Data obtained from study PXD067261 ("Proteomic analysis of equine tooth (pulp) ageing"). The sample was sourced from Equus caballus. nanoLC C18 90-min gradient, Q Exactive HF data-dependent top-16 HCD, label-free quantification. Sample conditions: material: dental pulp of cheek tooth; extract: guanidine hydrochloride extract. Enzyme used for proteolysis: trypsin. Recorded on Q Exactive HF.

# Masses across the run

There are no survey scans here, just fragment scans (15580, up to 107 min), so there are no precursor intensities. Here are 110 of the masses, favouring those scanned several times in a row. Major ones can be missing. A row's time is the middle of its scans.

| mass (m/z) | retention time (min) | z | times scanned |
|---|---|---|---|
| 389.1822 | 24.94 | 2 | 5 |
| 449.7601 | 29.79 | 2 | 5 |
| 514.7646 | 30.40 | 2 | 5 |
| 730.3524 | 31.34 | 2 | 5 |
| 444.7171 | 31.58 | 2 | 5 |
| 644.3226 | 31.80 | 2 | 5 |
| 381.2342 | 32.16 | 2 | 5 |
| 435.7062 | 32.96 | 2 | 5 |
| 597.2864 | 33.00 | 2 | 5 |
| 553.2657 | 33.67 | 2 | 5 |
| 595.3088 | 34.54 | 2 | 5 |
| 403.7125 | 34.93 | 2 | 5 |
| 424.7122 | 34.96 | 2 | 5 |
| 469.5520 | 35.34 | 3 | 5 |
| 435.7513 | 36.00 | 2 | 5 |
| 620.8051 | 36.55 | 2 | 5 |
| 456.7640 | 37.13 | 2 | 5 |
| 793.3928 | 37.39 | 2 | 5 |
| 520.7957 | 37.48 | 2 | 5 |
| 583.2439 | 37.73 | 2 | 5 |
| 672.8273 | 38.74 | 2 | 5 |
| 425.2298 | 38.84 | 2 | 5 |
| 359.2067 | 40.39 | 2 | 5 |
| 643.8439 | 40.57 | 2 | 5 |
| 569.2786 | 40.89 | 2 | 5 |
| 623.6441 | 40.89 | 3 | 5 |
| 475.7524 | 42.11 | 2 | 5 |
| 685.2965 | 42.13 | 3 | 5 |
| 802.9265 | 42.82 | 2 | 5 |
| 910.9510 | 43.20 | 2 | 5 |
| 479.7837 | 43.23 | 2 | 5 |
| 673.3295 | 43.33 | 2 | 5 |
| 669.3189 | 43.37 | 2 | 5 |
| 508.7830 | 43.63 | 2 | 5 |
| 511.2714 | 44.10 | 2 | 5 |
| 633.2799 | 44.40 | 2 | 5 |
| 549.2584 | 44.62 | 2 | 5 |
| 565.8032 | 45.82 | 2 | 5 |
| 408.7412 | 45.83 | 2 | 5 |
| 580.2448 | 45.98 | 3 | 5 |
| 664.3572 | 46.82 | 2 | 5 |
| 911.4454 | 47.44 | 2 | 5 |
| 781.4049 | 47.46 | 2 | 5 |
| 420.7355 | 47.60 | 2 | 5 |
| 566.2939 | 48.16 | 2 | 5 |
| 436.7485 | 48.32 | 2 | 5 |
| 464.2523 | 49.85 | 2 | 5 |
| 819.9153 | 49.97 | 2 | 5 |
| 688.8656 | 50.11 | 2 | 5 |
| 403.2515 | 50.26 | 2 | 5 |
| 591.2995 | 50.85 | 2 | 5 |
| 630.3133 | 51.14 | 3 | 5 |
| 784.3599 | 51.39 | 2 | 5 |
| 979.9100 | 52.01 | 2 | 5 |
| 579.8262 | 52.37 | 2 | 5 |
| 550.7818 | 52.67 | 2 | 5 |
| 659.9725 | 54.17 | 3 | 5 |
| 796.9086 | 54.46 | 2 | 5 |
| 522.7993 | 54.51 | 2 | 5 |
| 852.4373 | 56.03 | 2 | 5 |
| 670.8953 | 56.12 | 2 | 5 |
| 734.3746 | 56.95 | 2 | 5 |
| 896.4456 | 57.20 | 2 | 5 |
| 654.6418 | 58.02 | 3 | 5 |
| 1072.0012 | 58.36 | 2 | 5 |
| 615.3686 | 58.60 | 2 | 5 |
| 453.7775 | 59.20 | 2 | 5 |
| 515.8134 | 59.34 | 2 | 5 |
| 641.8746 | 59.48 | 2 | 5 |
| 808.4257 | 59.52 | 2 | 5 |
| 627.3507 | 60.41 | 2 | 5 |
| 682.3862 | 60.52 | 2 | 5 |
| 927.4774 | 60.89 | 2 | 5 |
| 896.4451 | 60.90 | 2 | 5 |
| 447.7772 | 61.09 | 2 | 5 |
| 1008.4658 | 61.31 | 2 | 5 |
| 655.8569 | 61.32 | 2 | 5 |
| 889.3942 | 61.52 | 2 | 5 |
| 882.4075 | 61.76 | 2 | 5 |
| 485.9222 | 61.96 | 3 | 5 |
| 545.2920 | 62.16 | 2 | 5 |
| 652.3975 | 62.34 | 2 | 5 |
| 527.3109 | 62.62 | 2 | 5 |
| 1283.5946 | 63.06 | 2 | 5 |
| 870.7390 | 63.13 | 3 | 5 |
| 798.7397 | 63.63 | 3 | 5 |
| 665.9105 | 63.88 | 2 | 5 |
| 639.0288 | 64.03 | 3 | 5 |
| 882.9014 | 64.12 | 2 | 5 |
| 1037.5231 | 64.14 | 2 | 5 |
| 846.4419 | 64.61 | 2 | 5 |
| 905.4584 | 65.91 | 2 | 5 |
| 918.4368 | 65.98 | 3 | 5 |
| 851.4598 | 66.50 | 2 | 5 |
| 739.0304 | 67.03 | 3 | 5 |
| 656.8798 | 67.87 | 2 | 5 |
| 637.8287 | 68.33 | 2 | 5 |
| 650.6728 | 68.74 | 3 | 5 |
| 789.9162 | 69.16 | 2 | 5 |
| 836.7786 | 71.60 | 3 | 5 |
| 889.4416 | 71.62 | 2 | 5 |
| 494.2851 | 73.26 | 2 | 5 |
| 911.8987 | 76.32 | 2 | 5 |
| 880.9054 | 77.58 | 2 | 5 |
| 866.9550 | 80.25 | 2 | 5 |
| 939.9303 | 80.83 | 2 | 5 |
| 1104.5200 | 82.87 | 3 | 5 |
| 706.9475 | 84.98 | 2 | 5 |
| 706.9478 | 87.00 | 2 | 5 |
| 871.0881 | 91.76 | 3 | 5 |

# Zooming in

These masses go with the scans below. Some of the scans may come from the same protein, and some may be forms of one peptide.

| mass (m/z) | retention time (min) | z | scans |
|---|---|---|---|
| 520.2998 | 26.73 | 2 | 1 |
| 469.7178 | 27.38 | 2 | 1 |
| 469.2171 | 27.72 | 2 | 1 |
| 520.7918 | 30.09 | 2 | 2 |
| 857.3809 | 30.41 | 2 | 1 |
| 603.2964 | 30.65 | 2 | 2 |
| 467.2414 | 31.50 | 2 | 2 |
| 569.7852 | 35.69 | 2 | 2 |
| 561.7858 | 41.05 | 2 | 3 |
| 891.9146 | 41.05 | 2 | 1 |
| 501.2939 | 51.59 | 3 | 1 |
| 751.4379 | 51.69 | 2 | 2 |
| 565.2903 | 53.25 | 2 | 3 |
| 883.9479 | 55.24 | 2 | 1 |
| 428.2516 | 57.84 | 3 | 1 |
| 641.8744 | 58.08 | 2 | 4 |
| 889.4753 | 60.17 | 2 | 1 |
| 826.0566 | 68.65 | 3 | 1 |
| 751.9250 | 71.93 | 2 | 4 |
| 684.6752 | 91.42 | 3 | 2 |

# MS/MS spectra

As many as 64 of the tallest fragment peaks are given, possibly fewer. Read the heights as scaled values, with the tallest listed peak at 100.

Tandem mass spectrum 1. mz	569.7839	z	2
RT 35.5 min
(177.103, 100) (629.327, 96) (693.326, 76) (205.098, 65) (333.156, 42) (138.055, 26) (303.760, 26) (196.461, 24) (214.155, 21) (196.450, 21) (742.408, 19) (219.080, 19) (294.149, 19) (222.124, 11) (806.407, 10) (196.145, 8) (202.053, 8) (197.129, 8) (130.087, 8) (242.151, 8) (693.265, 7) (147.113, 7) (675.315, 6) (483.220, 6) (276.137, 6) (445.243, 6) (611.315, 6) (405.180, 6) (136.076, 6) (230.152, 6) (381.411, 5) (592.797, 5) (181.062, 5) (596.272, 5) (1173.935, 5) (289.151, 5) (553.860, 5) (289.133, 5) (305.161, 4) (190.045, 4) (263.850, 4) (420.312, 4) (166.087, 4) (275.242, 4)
Interpretation: GFQLPSSQM(+15.99)K
Confidence in the match: almost certain
Competing matches: nothing close
Labelled peaks:
y1-NH3: 130.09
y1: 147.11
a2: 177.10
b2: 205.10
int. QL-CO: 214.16
y2-CH4SO: 230.15
int. QL: 242.15
y2-H2O: 276.14
y2: 294.15
a3: 305.16
b3: 333.16
y3-NH3: 405.18
y4-CH4SO: 445.24
y5: 596.27
y6-CH4SO: 629.33
y6-H2O: 675.32
y6: 693.33
y7-CH4SO: 742.41
y7: 806.41

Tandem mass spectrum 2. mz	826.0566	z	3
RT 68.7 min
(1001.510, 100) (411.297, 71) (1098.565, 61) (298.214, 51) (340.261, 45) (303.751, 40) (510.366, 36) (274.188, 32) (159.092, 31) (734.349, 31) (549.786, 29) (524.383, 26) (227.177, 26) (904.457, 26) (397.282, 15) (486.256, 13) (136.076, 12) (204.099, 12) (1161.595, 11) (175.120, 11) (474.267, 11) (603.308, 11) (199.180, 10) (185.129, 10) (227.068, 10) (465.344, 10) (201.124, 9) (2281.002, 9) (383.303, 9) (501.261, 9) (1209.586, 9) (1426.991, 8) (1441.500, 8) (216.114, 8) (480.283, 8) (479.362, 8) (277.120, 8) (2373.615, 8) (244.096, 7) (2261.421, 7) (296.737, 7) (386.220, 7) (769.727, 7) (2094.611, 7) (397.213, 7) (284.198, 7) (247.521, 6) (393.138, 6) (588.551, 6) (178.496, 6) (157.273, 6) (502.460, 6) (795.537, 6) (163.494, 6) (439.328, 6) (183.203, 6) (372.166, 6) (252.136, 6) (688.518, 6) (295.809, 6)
Interpretation: VAGWGSVSDFEDQPPGLMEAEVR
Confidence in the match: highly likely
Competing matches: nothing close
Labelled peaks:
Imm-W: 159.09
y1: 175.12
int. PPG: 252.14
y2: 274.19
int. AGWG: 372.17
y4: 474.27
y9 2+: 501.26
y10 2+: 549.79
y5: 603.31
y6: 734.35
y8: 904.46
y9: 1001.51
y10: 1098.57
y11-NH3: 1209.59

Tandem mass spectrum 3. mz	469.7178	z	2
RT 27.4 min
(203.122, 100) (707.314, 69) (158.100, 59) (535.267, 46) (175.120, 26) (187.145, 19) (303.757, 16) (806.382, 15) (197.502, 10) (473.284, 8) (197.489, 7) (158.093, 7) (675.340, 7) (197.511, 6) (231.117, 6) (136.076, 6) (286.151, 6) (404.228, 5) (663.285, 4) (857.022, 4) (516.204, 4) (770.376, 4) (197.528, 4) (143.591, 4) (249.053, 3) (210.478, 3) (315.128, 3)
Interpretation: MVGDMTGAR as its M+1 isotope
Confidence in the match: almost certain
Competing matches: nothing close
Labelled peaks:
y1-NH3: 158.09
y1: 175.12
a2: 203.12
b2: 231.12
y3-NH3: 286.15
y4: 404.23
b5-H2O: 516.20
y5: 535.27
y7: 707.31
y8: 806.38

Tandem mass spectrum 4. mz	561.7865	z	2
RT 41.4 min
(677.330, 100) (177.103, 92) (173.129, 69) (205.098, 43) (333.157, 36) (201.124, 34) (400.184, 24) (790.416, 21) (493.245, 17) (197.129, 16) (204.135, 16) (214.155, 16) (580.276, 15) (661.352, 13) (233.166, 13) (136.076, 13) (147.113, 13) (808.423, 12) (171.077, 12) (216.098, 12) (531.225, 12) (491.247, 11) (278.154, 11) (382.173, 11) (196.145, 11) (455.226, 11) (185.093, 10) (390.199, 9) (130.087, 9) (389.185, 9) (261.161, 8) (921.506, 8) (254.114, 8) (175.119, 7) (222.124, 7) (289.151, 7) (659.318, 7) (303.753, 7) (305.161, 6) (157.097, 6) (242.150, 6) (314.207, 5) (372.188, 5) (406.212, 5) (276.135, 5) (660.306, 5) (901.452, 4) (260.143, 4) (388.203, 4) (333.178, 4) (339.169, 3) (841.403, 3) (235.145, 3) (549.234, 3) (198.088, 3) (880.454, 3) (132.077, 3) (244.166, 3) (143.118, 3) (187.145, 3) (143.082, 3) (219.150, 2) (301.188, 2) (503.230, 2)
Relative to scan 1, this peptide measures about 15.99 Da lighter. The peaks in common include scan 1's b2, b3 and y1. Shifted by that mass: scan 1's y2 to 278.15, y5 to 580.28, y6 to 677.33, y7 to 790.42.
Interpretation: GFQLPSSQMK
Confidence in the match: almost certain
Competing matches: nothing close
Labelled peaks:
y1-NH3: 130.09
y1: 147.11
int. PS-CO: 157.10
a2: 177.10
int. PS: 185.09
int. SQ-H2O: 198.09
b2: 205.10
int. QL-CO: 214.16
int. SQ: 216.10
int. QL: 242.15
y2-H2O: 260.14
int. FQ: 276.14
y2: 278.15
a3: 305.16
b3: 333.16
y6 2+: 339.17
y3-H2O: 388.20
y3-NH3: 389.19
int. PSSQ: 400.18
y3: 406.21
y4: 493.25
int. PSSQM: 531.23
y5: 580.28
y6-H2O: 659.32
y6-NH3: 660.31
y6: 677.33
y7: 790.42
y8-NH3: 901.45
Probable second peptide in the scan: TVIFVATGEGK (2+), giving b2 201.12, y2 204.14, b3 314.21, y3 333.18, y4 390.20, y5 491.25, y7 661.35, y8 808.42, y9 921.51

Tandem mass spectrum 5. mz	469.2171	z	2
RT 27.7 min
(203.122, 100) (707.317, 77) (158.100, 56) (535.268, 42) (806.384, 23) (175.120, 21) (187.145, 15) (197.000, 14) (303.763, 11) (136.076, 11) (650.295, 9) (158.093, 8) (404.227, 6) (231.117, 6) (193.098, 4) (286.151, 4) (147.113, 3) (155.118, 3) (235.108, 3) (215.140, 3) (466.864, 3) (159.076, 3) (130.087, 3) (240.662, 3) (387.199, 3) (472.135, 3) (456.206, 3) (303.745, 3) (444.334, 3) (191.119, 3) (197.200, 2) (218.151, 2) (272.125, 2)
Interpretation: MVGDMTGAR
Confidence in the match: almost certain
Competing matches: nothing close
Labelled peaks:
y1-NH3: 158.09
int. TG: 159.08
y1: 175.12
a2: 203.12
b2: 231.12
int. VGD: 272.13
y3-NH3: 286.15
y4-NH3: 387.20
y4: 404.23
y5: 535.27
y6: 650.30
y7: 707.32
y8: 806.38

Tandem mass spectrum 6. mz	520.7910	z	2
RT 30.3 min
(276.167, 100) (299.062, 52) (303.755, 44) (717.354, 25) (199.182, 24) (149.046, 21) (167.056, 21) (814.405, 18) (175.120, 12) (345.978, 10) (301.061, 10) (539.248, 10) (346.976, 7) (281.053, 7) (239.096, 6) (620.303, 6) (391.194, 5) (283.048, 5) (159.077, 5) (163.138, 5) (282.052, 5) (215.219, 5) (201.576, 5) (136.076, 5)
Interpretation: LLPPTQN(+0.98)TR
Confidence in the match: almost certain
Competing matches: nothing close
Labelled peaks:
y1: 175.12
a2: 199.18
y2: 276.17
y3: 391.19
int. PPTQN(+0.98): 539.25
y5: 620.30
y6: 717.35
y7: 814.41

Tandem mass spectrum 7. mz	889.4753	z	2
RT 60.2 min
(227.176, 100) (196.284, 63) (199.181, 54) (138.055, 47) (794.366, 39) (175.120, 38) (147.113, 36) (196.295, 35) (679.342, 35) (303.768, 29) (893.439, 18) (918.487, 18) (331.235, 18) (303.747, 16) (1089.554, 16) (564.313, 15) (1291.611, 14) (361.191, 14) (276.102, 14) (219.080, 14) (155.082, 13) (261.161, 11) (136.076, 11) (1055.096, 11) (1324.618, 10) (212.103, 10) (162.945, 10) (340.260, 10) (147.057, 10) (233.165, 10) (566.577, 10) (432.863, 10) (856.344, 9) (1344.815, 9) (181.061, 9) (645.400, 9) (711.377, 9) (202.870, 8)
Interpretation: LLLFSDGNSQ(+0.98)GATAAAIK
Confidence in the match: more likely than not
Competing matches: LLLFSDGN(+0.98)SQGATAAAIK [less likely]
Labelled peaks under the best match:
y1: 147.11
a2: 199.18
b2: 227.18
y3: 331.24
b3: 340.26
y7: 645.40
y10: 918.49
y12: 1089.55
y14: 1291.61

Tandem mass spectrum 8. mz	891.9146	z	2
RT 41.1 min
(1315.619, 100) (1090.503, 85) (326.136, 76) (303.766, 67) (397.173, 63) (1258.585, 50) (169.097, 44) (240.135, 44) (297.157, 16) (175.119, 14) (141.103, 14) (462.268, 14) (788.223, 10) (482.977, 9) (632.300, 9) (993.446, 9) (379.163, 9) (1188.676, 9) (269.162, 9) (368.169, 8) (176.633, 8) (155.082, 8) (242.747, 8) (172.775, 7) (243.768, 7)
Interpretation: (+42.01)-ADPAAGPAPSEGEESTVR
Confidence in the match: highly likely
Competing matches: nothing close
Labelled peaks:
int. PA-CO: 141.10
int. GP: 155.08
int. PA: 169.10
y1: 175.12
int. PAA: 240.14
int. PAAG: 297.16
b3: 326.14
b4-H2O: 379.16
b4: 397.17
y4: 462.27
y9: 993.45
y10: 1090.50
y12: 1258.59
y13: 1315.62

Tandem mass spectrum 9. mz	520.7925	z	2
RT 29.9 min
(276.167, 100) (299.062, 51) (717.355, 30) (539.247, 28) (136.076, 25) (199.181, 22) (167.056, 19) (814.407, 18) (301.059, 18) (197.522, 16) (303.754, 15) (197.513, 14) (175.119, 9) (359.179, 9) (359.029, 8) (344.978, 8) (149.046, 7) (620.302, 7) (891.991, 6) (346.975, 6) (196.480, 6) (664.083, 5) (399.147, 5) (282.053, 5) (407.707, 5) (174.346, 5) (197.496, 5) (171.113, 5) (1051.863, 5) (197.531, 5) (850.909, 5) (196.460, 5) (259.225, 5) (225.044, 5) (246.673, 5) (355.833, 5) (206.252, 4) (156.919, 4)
The same precursor as scan 6 and at about the same time. Shared peaks include scan 6's y1, y2, y5, y6 and y7.
Interpretation: LLPPTQN(+0.98)TR
Confidence in the match: almost certain
Competing matches: nothing close
Labelled peaks:
y1: 175.12
a2: 199.18
y2: 276.17
y6 2+: 359.18
y7 2+: 407.71
int. PPTQN(+0.98): 539.25
y5: 620.30
y6: 717.36
y7: 814.41

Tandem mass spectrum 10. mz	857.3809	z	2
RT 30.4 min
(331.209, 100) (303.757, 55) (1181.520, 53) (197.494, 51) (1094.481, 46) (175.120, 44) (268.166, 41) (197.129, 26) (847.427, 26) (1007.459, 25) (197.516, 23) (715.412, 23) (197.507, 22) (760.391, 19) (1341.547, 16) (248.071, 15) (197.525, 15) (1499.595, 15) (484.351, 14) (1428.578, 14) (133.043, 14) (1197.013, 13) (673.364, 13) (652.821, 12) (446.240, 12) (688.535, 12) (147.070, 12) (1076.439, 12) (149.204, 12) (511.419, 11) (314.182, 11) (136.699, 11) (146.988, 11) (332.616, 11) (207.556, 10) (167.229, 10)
Interpretation: LTASC(+57.02)SSC(+57.02)SSNIDGVR
Confidence in the match: almost certain
Competing matches: nothing close
Labelled peaks:
Imm-C(cam): 133.04
y1: 175.12
b2-H2O: 197.13
int. SC(+57.02): 248.07
b3-H2O: 268.17
y3-NH3: 314.18
y3: 331.21
y4: 446.24
y6: 673.36
y7: 760.39
y8: 847.43
y9: 1007.46
y10: 1094.48
y11: 1181.52
y12: 1341.55
y13: 1428.58
y14: 1499.60

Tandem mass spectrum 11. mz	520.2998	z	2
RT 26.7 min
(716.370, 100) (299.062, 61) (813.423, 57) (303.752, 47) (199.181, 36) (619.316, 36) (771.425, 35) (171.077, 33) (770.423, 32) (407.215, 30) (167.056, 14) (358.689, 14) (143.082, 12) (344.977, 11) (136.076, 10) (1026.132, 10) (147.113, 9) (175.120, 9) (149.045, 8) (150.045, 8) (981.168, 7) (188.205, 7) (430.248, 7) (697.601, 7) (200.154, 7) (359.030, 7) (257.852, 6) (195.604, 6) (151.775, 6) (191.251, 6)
Compared with scan 6, the neutral mass is about 0.98 Da lighter. Recurring here: that scan's y1. Moved by the same mass: that scan's y5 to 619.32, y6 to 716.37, y7 to 813.42.
Interpretation: LLPPTQNTR
Confidence in the match: almost certain
Competing matches: nothing close
Labelled peaks:
y1: 175.12
a2: 199.18
y6 2+: 358.69
y7 2+: 407.22
y5: 619.32
y6: 716.37
y7: 813.42

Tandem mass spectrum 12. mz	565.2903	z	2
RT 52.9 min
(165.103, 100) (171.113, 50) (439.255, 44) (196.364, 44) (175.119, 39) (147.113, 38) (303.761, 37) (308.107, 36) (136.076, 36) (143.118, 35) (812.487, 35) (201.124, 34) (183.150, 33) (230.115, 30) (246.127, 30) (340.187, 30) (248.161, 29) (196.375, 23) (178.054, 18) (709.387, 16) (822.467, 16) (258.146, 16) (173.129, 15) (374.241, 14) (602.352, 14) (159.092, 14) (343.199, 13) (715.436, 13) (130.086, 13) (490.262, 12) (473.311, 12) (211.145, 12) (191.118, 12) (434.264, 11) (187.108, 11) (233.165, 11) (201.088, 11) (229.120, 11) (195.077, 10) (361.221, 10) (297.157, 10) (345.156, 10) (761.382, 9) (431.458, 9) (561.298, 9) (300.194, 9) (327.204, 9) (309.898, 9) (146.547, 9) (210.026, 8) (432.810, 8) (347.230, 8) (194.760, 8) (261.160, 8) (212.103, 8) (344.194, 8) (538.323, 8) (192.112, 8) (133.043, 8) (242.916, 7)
Interpretation: FC(+57.02)LFQSVTK
Confidence in the match: highly likely
Competing matches: nothing close
Labelled peaks:
y1-NH3: 130.09
Imm-C(cam): 133.04
y1: 147.11
y2: 248.16
b2: 308.11
y3: 347.23
y4: 434.26
y6: 709.39
y7: 822.47

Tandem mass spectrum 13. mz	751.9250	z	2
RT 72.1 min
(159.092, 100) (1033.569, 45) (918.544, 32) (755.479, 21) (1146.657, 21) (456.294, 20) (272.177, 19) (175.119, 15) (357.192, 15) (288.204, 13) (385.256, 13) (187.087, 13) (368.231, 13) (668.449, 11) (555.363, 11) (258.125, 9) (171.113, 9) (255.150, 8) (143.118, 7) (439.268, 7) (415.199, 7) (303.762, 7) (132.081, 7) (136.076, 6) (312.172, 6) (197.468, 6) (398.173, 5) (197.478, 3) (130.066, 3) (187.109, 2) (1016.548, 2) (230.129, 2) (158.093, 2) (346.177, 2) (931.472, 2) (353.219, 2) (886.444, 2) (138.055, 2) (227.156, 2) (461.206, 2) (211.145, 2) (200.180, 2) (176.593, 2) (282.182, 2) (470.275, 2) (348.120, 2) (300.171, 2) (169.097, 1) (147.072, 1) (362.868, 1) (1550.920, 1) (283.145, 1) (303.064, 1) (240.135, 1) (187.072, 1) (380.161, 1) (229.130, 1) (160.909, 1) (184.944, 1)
Interpretation: VAWIDYSLVAPLR
Confidence in the match: almost certain
Competing matches: nothing close
Labelled peaks:
Imm-Y: 136.08
a2: 143.12
y1-NH3: 158.09
Imm-W: 159.09
int. AP: 169.10
b2: 171.11
y1: 175.12
int. PL: 211.15
int. AW-CO: 230.13
int. AW: 258.13
int. WI-CO: 272.18
int. APL: 282.18
y2: 288.20
int. WI: 300.17
b3: 357.19
y3-NH3: 368.23
y3: 385.26
int. WID: 415.20
y4-NH3: 439.27
y4: 456.29
b4: 470.28
y5: 555.36
y6: 668.45
y7: 755.48
y8: 918.54
y9-NH3: 1016.55
y9: 1033.57
y10: 1146.66

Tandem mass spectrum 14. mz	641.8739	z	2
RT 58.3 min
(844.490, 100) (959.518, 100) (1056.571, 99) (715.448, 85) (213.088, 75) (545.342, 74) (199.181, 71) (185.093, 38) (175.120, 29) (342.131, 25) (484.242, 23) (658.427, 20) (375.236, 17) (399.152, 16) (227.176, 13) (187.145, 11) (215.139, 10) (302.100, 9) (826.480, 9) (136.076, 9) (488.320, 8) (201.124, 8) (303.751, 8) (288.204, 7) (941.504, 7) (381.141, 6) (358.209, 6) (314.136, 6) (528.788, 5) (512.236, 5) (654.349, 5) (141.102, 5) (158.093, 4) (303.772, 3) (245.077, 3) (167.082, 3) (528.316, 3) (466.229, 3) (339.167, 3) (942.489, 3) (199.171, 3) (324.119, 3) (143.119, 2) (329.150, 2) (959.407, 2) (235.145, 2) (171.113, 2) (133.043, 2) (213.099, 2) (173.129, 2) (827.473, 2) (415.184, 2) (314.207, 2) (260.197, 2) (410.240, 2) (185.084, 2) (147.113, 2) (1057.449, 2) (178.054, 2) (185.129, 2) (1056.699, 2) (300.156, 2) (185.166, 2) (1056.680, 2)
Interpretation: LLPDEGLGLSIR
Confidence in the match: almost certain
Competing matches: nothing close
Labelled peaks:
int. GL-CO: 143.12
y1-NH3: 158.09
int. GL: 171.11
int. LS-CO: 173.13
y1: 175.12
int. PD-CO: 185.09
a2: 199.18
int. LS: 201.12
int. PD: 213.09
b2: 227.18
int. DE: 245.08
y2: 288.20
int. EGL: 300.16
int. DEG: 302.10
int. LSI: 314.21
int. PDE-H2O: 324.12
int. PDE: 342.13
y3-NH3: 358.21
y3: 375.24
int. PDEG: 399.15
int. DEGL: 415.18
y4: 488.32
int. PDEGL: 512.24
y5-NH3: 528.32
y10 2+: 528.79
y5: 545.34
y6: 658.43
y7: 715.45
y8-H2O: 826.48
y8: 844.49
y9-H2O: 941.50
y9-NH3: 942.49
y9: 959.52
y10: 1056.57

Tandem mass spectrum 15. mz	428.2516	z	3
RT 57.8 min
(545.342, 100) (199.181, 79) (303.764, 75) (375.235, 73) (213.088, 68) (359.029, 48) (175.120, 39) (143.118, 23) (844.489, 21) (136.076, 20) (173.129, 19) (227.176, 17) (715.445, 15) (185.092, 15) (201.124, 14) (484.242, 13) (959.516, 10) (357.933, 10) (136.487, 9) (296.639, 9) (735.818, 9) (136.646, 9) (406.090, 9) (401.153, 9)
Same neutral mass as scan 14, in a different charge state and at about the same time. The peaks in common include that scan's b2, y1, y3, y5, y7, y8 and y9.
Interpretation: LLPDEGLGLSIR
Confidence in the match: almost certain
Competing matches: nothing close
Labelled peaks:
int. LS-CO: 173.13
y1: 175.12
int. PD-CO: 185.09
a2: 199.18
int. LS: 201.12
int. PD: 213.09
b2: 227.18
y3: 375.24
y5: 545.34
y7: 715.45
y8: 844.49
y9: 959.52

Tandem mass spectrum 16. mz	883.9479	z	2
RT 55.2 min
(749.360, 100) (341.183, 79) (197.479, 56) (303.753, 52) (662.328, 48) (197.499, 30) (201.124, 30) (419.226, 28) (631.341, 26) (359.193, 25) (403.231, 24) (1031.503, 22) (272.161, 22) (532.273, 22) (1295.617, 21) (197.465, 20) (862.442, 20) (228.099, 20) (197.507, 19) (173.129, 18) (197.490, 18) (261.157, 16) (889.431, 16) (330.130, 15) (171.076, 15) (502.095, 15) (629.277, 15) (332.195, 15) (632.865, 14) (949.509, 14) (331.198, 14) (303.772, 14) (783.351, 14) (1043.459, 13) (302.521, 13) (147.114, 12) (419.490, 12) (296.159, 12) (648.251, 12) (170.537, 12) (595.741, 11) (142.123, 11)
Interpretation: LSGTIYTAAEEVEAAGGK
Confidence in the match: almost certain
Competing matches: nothing close
Labelled peaks:
y1: 147.11
a2: 173.13
b2: 201.12
y3: 261.16
int. GTI: 272.16
int. AEE: 330.13
a4: 331.20
y4: 332.20
b4-H2O: 341.18
b4: 359.19
y5: 403.23
y6: 532.27
y7: 631.34
y9: 889.43
y11: 1031.50
y13: 1295.62

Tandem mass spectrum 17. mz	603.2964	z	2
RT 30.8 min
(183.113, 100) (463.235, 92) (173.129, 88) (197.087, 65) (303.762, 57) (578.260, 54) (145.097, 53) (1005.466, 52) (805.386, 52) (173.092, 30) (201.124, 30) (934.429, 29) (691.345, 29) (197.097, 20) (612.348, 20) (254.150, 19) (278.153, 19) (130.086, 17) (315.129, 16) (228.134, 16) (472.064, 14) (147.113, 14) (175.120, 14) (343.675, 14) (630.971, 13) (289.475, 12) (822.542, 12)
Interpretation: VTAENLDGQMK
Confidence in the match: almost certain
Competing matches: nothing close
Labelled peaks:
y1-NH3: 130.09
int. TA-CO: 145.10
y1: 147.11
int. TA: 173.09
a2: 173.13
b2-H2O: 183.11
b2: 201.12
int. NL: 228.13
b3-H2O: 254.15
y2: 278.15
int. AEN: 315.13
y4: 463.24
y5: 578.26
y6: 691.35
y7: 805.39
y8: 934.43
y9: 1005.47

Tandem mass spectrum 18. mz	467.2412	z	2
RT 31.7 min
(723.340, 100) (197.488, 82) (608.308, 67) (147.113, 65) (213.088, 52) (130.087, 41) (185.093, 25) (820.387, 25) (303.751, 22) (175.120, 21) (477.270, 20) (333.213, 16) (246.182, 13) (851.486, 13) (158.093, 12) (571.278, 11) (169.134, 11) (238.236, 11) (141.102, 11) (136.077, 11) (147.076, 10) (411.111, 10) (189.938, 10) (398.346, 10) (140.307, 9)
Interpretation: IPDMSGSVK
Confidence in the match: almost certain
Competing matches: nothing close
Labelled peaks:
y1-NH3: 130.09
y1: 147.11
int. PD-CO: 185.09
int. PD: 213.09
y2: 246.18
y3: 333.21
y5: 477.27
y6: 608.31
y7: 723.34
y8: 820.39

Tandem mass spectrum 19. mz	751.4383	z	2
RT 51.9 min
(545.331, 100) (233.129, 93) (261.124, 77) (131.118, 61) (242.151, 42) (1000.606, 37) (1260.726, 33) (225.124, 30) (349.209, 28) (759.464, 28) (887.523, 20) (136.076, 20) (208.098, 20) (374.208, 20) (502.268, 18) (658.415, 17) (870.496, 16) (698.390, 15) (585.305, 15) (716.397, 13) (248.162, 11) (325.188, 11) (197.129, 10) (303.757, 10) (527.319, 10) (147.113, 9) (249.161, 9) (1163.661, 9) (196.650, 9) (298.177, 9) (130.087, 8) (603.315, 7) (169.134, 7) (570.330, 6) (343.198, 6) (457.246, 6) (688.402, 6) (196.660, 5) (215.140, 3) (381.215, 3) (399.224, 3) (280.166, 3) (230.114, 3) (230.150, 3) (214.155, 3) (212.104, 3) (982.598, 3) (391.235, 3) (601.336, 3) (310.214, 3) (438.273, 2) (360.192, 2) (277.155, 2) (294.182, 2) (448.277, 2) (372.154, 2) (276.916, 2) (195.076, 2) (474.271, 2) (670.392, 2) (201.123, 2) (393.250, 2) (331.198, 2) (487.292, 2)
Interpretation: LQPYLQTLPVTTK
Confidence in the match: almost certain
Competing matches: nothing close
Labelled peaks:
y1-NH3: 130.09
Imm-Y: 136.08
y1: 147.11
int. PV-CO: 169.13
int. PV: 197.13
int. VT: 201.12
int. QT-H2O: 212.10
a2: 214.16
int. TL: 215.14
b2-NH3: 225.12
int. QT: 230.11
y2-H2O: 230.15
int. PY-CO: 233.13
b2: 242.15
y2: 248.16
int. YL-CO: 249.16
int. PY: 261.12
int. YL: 277.16
int. PVT-H2O: 280.17
int. PVT: 298.18
int. LPV: 310.21
int. LQT-H2O: 325.19
y3-H2O: 331.20
int. LQT: 343.20
y3: 349.21
int. PYL: 374.21
int. PVTT: 399.22
y4: 448.28
a4: 474.27
b4: 502.27
y5-H2O: 527.32
y5: 545.33
int. PYLQT: 603.32
y6: 658.42
int. PYLQTL: 716.40
y7: 759.46
y8-NH3: 870.50
y8: 887.52
y9-H2O: 982.60
y9: 1000.61
y10: 1163.66
y11: 1260.73

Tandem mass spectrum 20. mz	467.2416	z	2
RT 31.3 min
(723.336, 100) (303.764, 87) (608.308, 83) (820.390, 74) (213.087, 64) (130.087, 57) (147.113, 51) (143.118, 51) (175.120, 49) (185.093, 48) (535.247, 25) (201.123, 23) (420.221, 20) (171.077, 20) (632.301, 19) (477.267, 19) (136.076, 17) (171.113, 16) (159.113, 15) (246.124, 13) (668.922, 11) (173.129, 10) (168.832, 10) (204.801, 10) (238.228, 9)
The same precursor as scan 18 and at about the same time. Recurring here: that scan's y1, y5, y6, y7 and y8.
Interpretation: IPDMSGSVK
Confidence in the match: almost certain
Competing matches: nothing close
Labelled peaks:
y1-NH3: 130.09
y1: 147.11
int. PD-CO: 185.09
int. PD: 213.09
y5: 477.27
y6: 608.31
y7: 723.34
y8: 820.39

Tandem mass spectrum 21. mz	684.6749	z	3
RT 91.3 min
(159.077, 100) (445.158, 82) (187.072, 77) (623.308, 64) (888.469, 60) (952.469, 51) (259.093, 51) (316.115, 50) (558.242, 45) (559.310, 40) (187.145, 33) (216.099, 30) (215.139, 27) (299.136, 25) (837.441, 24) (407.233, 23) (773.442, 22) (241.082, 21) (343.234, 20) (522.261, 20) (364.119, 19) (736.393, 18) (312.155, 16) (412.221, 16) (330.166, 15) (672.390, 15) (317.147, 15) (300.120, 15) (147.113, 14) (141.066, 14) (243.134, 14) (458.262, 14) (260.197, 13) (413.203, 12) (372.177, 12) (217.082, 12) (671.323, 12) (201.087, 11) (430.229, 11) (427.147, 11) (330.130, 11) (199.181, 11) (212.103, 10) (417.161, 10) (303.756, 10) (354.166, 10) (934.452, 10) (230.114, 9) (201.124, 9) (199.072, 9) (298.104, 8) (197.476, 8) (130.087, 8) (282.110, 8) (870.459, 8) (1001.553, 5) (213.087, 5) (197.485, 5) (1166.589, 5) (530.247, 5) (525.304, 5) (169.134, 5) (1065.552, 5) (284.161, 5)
Interpretation: DAEEIISQTIDTITDM(+15.99)IK
Confidence in the match: almost certain
Competing matches: nothing close
Labelled peaks:
y1-NH3: 130.09
y1: 147.11
a2: 159.08
b2: 187.07
int. TI-CO: 187.15
int. DT-H2O: 199.07
int. AE: 201.09
int. IS: 201.12
int. QT-H2O: 212.10
int. TI: 215.14
int. SQ: 216.10
int. DT: 217.08
int. QT: 230.11
int. EE-H2O: 241.08
int. EI: 243.13
int. EE: 259.09
y2: 260.20
b3-H2O: 298.10
int. SQT-H2O: 299.14
y5 2+: 312.16
b3: 316.12
int. SQT: 317.15
int. AEE: 330.13
int. TID: 330.17
y3-CH4SO: 343.23
int. EEI-H2O: 354.17
int. TDM(+15.99): 364.12
int. EEI: 372.18
y3: 407.23
a4: 417.16
b4-H2O: 427.15
int. ISQT: 430.23
b4: 445.16
y4-CH4SO: 458.26
y4: 522.26
a5: 530.25
b5: 558.24
y5-CH4SO: 559.31
y5: 623.31
b6: 671.32
y6-CH4SO: 672.39
y6: 736.39
y7-CH4SO: 773.44
y7: 837.44
y8-CH4SO: 888.47
y8-H2O: 934.45
y8: 952.47
y9-CH4SO: 1001.55
y9: 1065.55

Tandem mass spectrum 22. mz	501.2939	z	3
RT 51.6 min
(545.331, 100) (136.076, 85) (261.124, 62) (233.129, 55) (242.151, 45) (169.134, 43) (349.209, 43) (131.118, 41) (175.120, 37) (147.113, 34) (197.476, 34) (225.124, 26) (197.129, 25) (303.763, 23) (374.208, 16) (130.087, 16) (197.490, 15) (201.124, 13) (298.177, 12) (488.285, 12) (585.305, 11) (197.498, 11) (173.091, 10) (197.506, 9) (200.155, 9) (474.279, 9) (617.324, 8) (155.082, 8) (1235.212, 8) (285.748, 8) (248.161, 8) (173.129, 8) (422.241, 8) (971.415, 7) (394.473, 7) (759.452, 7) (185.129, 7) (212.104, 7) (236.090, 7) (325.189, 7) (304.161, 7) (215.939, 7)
Same neutral mass as scan 19, in a different charge state and at about the same time. The peaks in common include that scan's b2, y1, y2, y3 and y5.
Interpretation: LQPYLQTLPVTTK
Confidence in the match: almost certain
Competing matches: nothing close
Labelled peaks:
y1-NH3: 130.09
Imm-Y: 136.08
y1: 147.11
b2-NH3: 225.12
b2: 242.15
y2: 248.16
int. PVT: 298.18
y3: 349.21
int. PYL: 374.21
y5: 545.33

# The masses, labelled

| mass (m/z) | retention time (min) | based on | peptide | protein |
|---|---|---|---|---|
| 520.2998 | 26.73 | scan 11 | LLPPTQNTR | COL6A1 |
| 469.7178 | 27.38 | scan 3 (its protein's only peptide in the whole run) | MVGDMTGAR as its M+1 isotope | Interferon induced transmembrane protein 1 (A0A3Q2HNN3) (rests on one peptide) |
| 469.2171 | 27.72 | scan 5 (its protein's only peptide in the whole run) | MVGDMTGAR | Interferon induced transmembrane protein 1 (A0A3Q2HNN3) (rests on one peptide) |
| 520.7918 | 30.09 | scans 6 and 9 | LLPPTQN(+0.98)TR | COL6A1 |
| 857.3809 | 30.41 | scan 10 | LTASC(+57.02)SSC(+57.02)SSNIDGVR | BPI |
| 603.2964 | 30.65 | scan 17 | VTAENLDGQMK | BPI |
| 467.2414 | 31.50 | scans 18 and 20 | IPDMSGSVK | BPI |
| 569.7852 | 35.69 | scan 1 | GFQLPSSQM(+15.99)K | BPI |
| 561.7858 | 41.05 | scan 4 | GFQLPSSQMK | BPI |
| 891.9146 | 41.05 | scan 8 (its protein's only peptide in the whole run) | (+42.01)-ADPAAGPAPSEGEESTVR | PRKCB (rests on one peptide) |
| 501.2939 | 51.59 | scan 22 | LQPYLQTLPVTTK | BPI |
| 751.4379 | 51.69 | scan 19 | LQPYLQTLPVTTK | BPI |
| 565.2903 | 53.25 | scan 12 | FC(+57.02)LFQSVTK | a variant or close relative of TF |
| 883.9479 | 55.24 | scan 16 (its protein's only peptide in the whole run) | LSGTIYTAAEEVEAAGGK | HSDL2 (rests on one peptide) |
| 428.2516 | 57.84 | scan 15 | LLPDEGLGLSIR | BPI |
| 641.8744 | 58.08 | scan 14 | LLPDEGLGLSIR | BPI |
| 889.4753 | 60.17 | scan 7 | LLLFSDGNSQ(+0.98)GATAAAIK (site uncertain) | COL6A1 |
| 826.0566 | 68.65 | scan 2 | VAGWGSVSDFEDQPPGLMEAEVR | PRSS57 |
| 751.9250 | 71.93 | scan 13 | VAWIDYSLVAPLR | BPI |
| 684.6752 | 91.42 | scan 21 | DAEEIISQTIDTITDM(+15.99)IK | COL6A1 |

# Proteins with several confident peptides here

- Scans 1, 4, 10, 13, 14, 15, 17, 18, 19, 20 and 22: 7 peptides of Bactericidal permeability-increasing protein (BPI, A0A3Q2KYS2). These scans cover residues 61-69, 87-108, 155-170, 213-225 and 229-252 of its 483 residues.
- Scans 6, 7, 9, 11 and 21: 3 peptides of Collagen alpha-1(VI) chain (COL6A1, A0A3Q2KM06). These scans cover residues 223-240, 714-722 and 938-955 of its 1027 residues.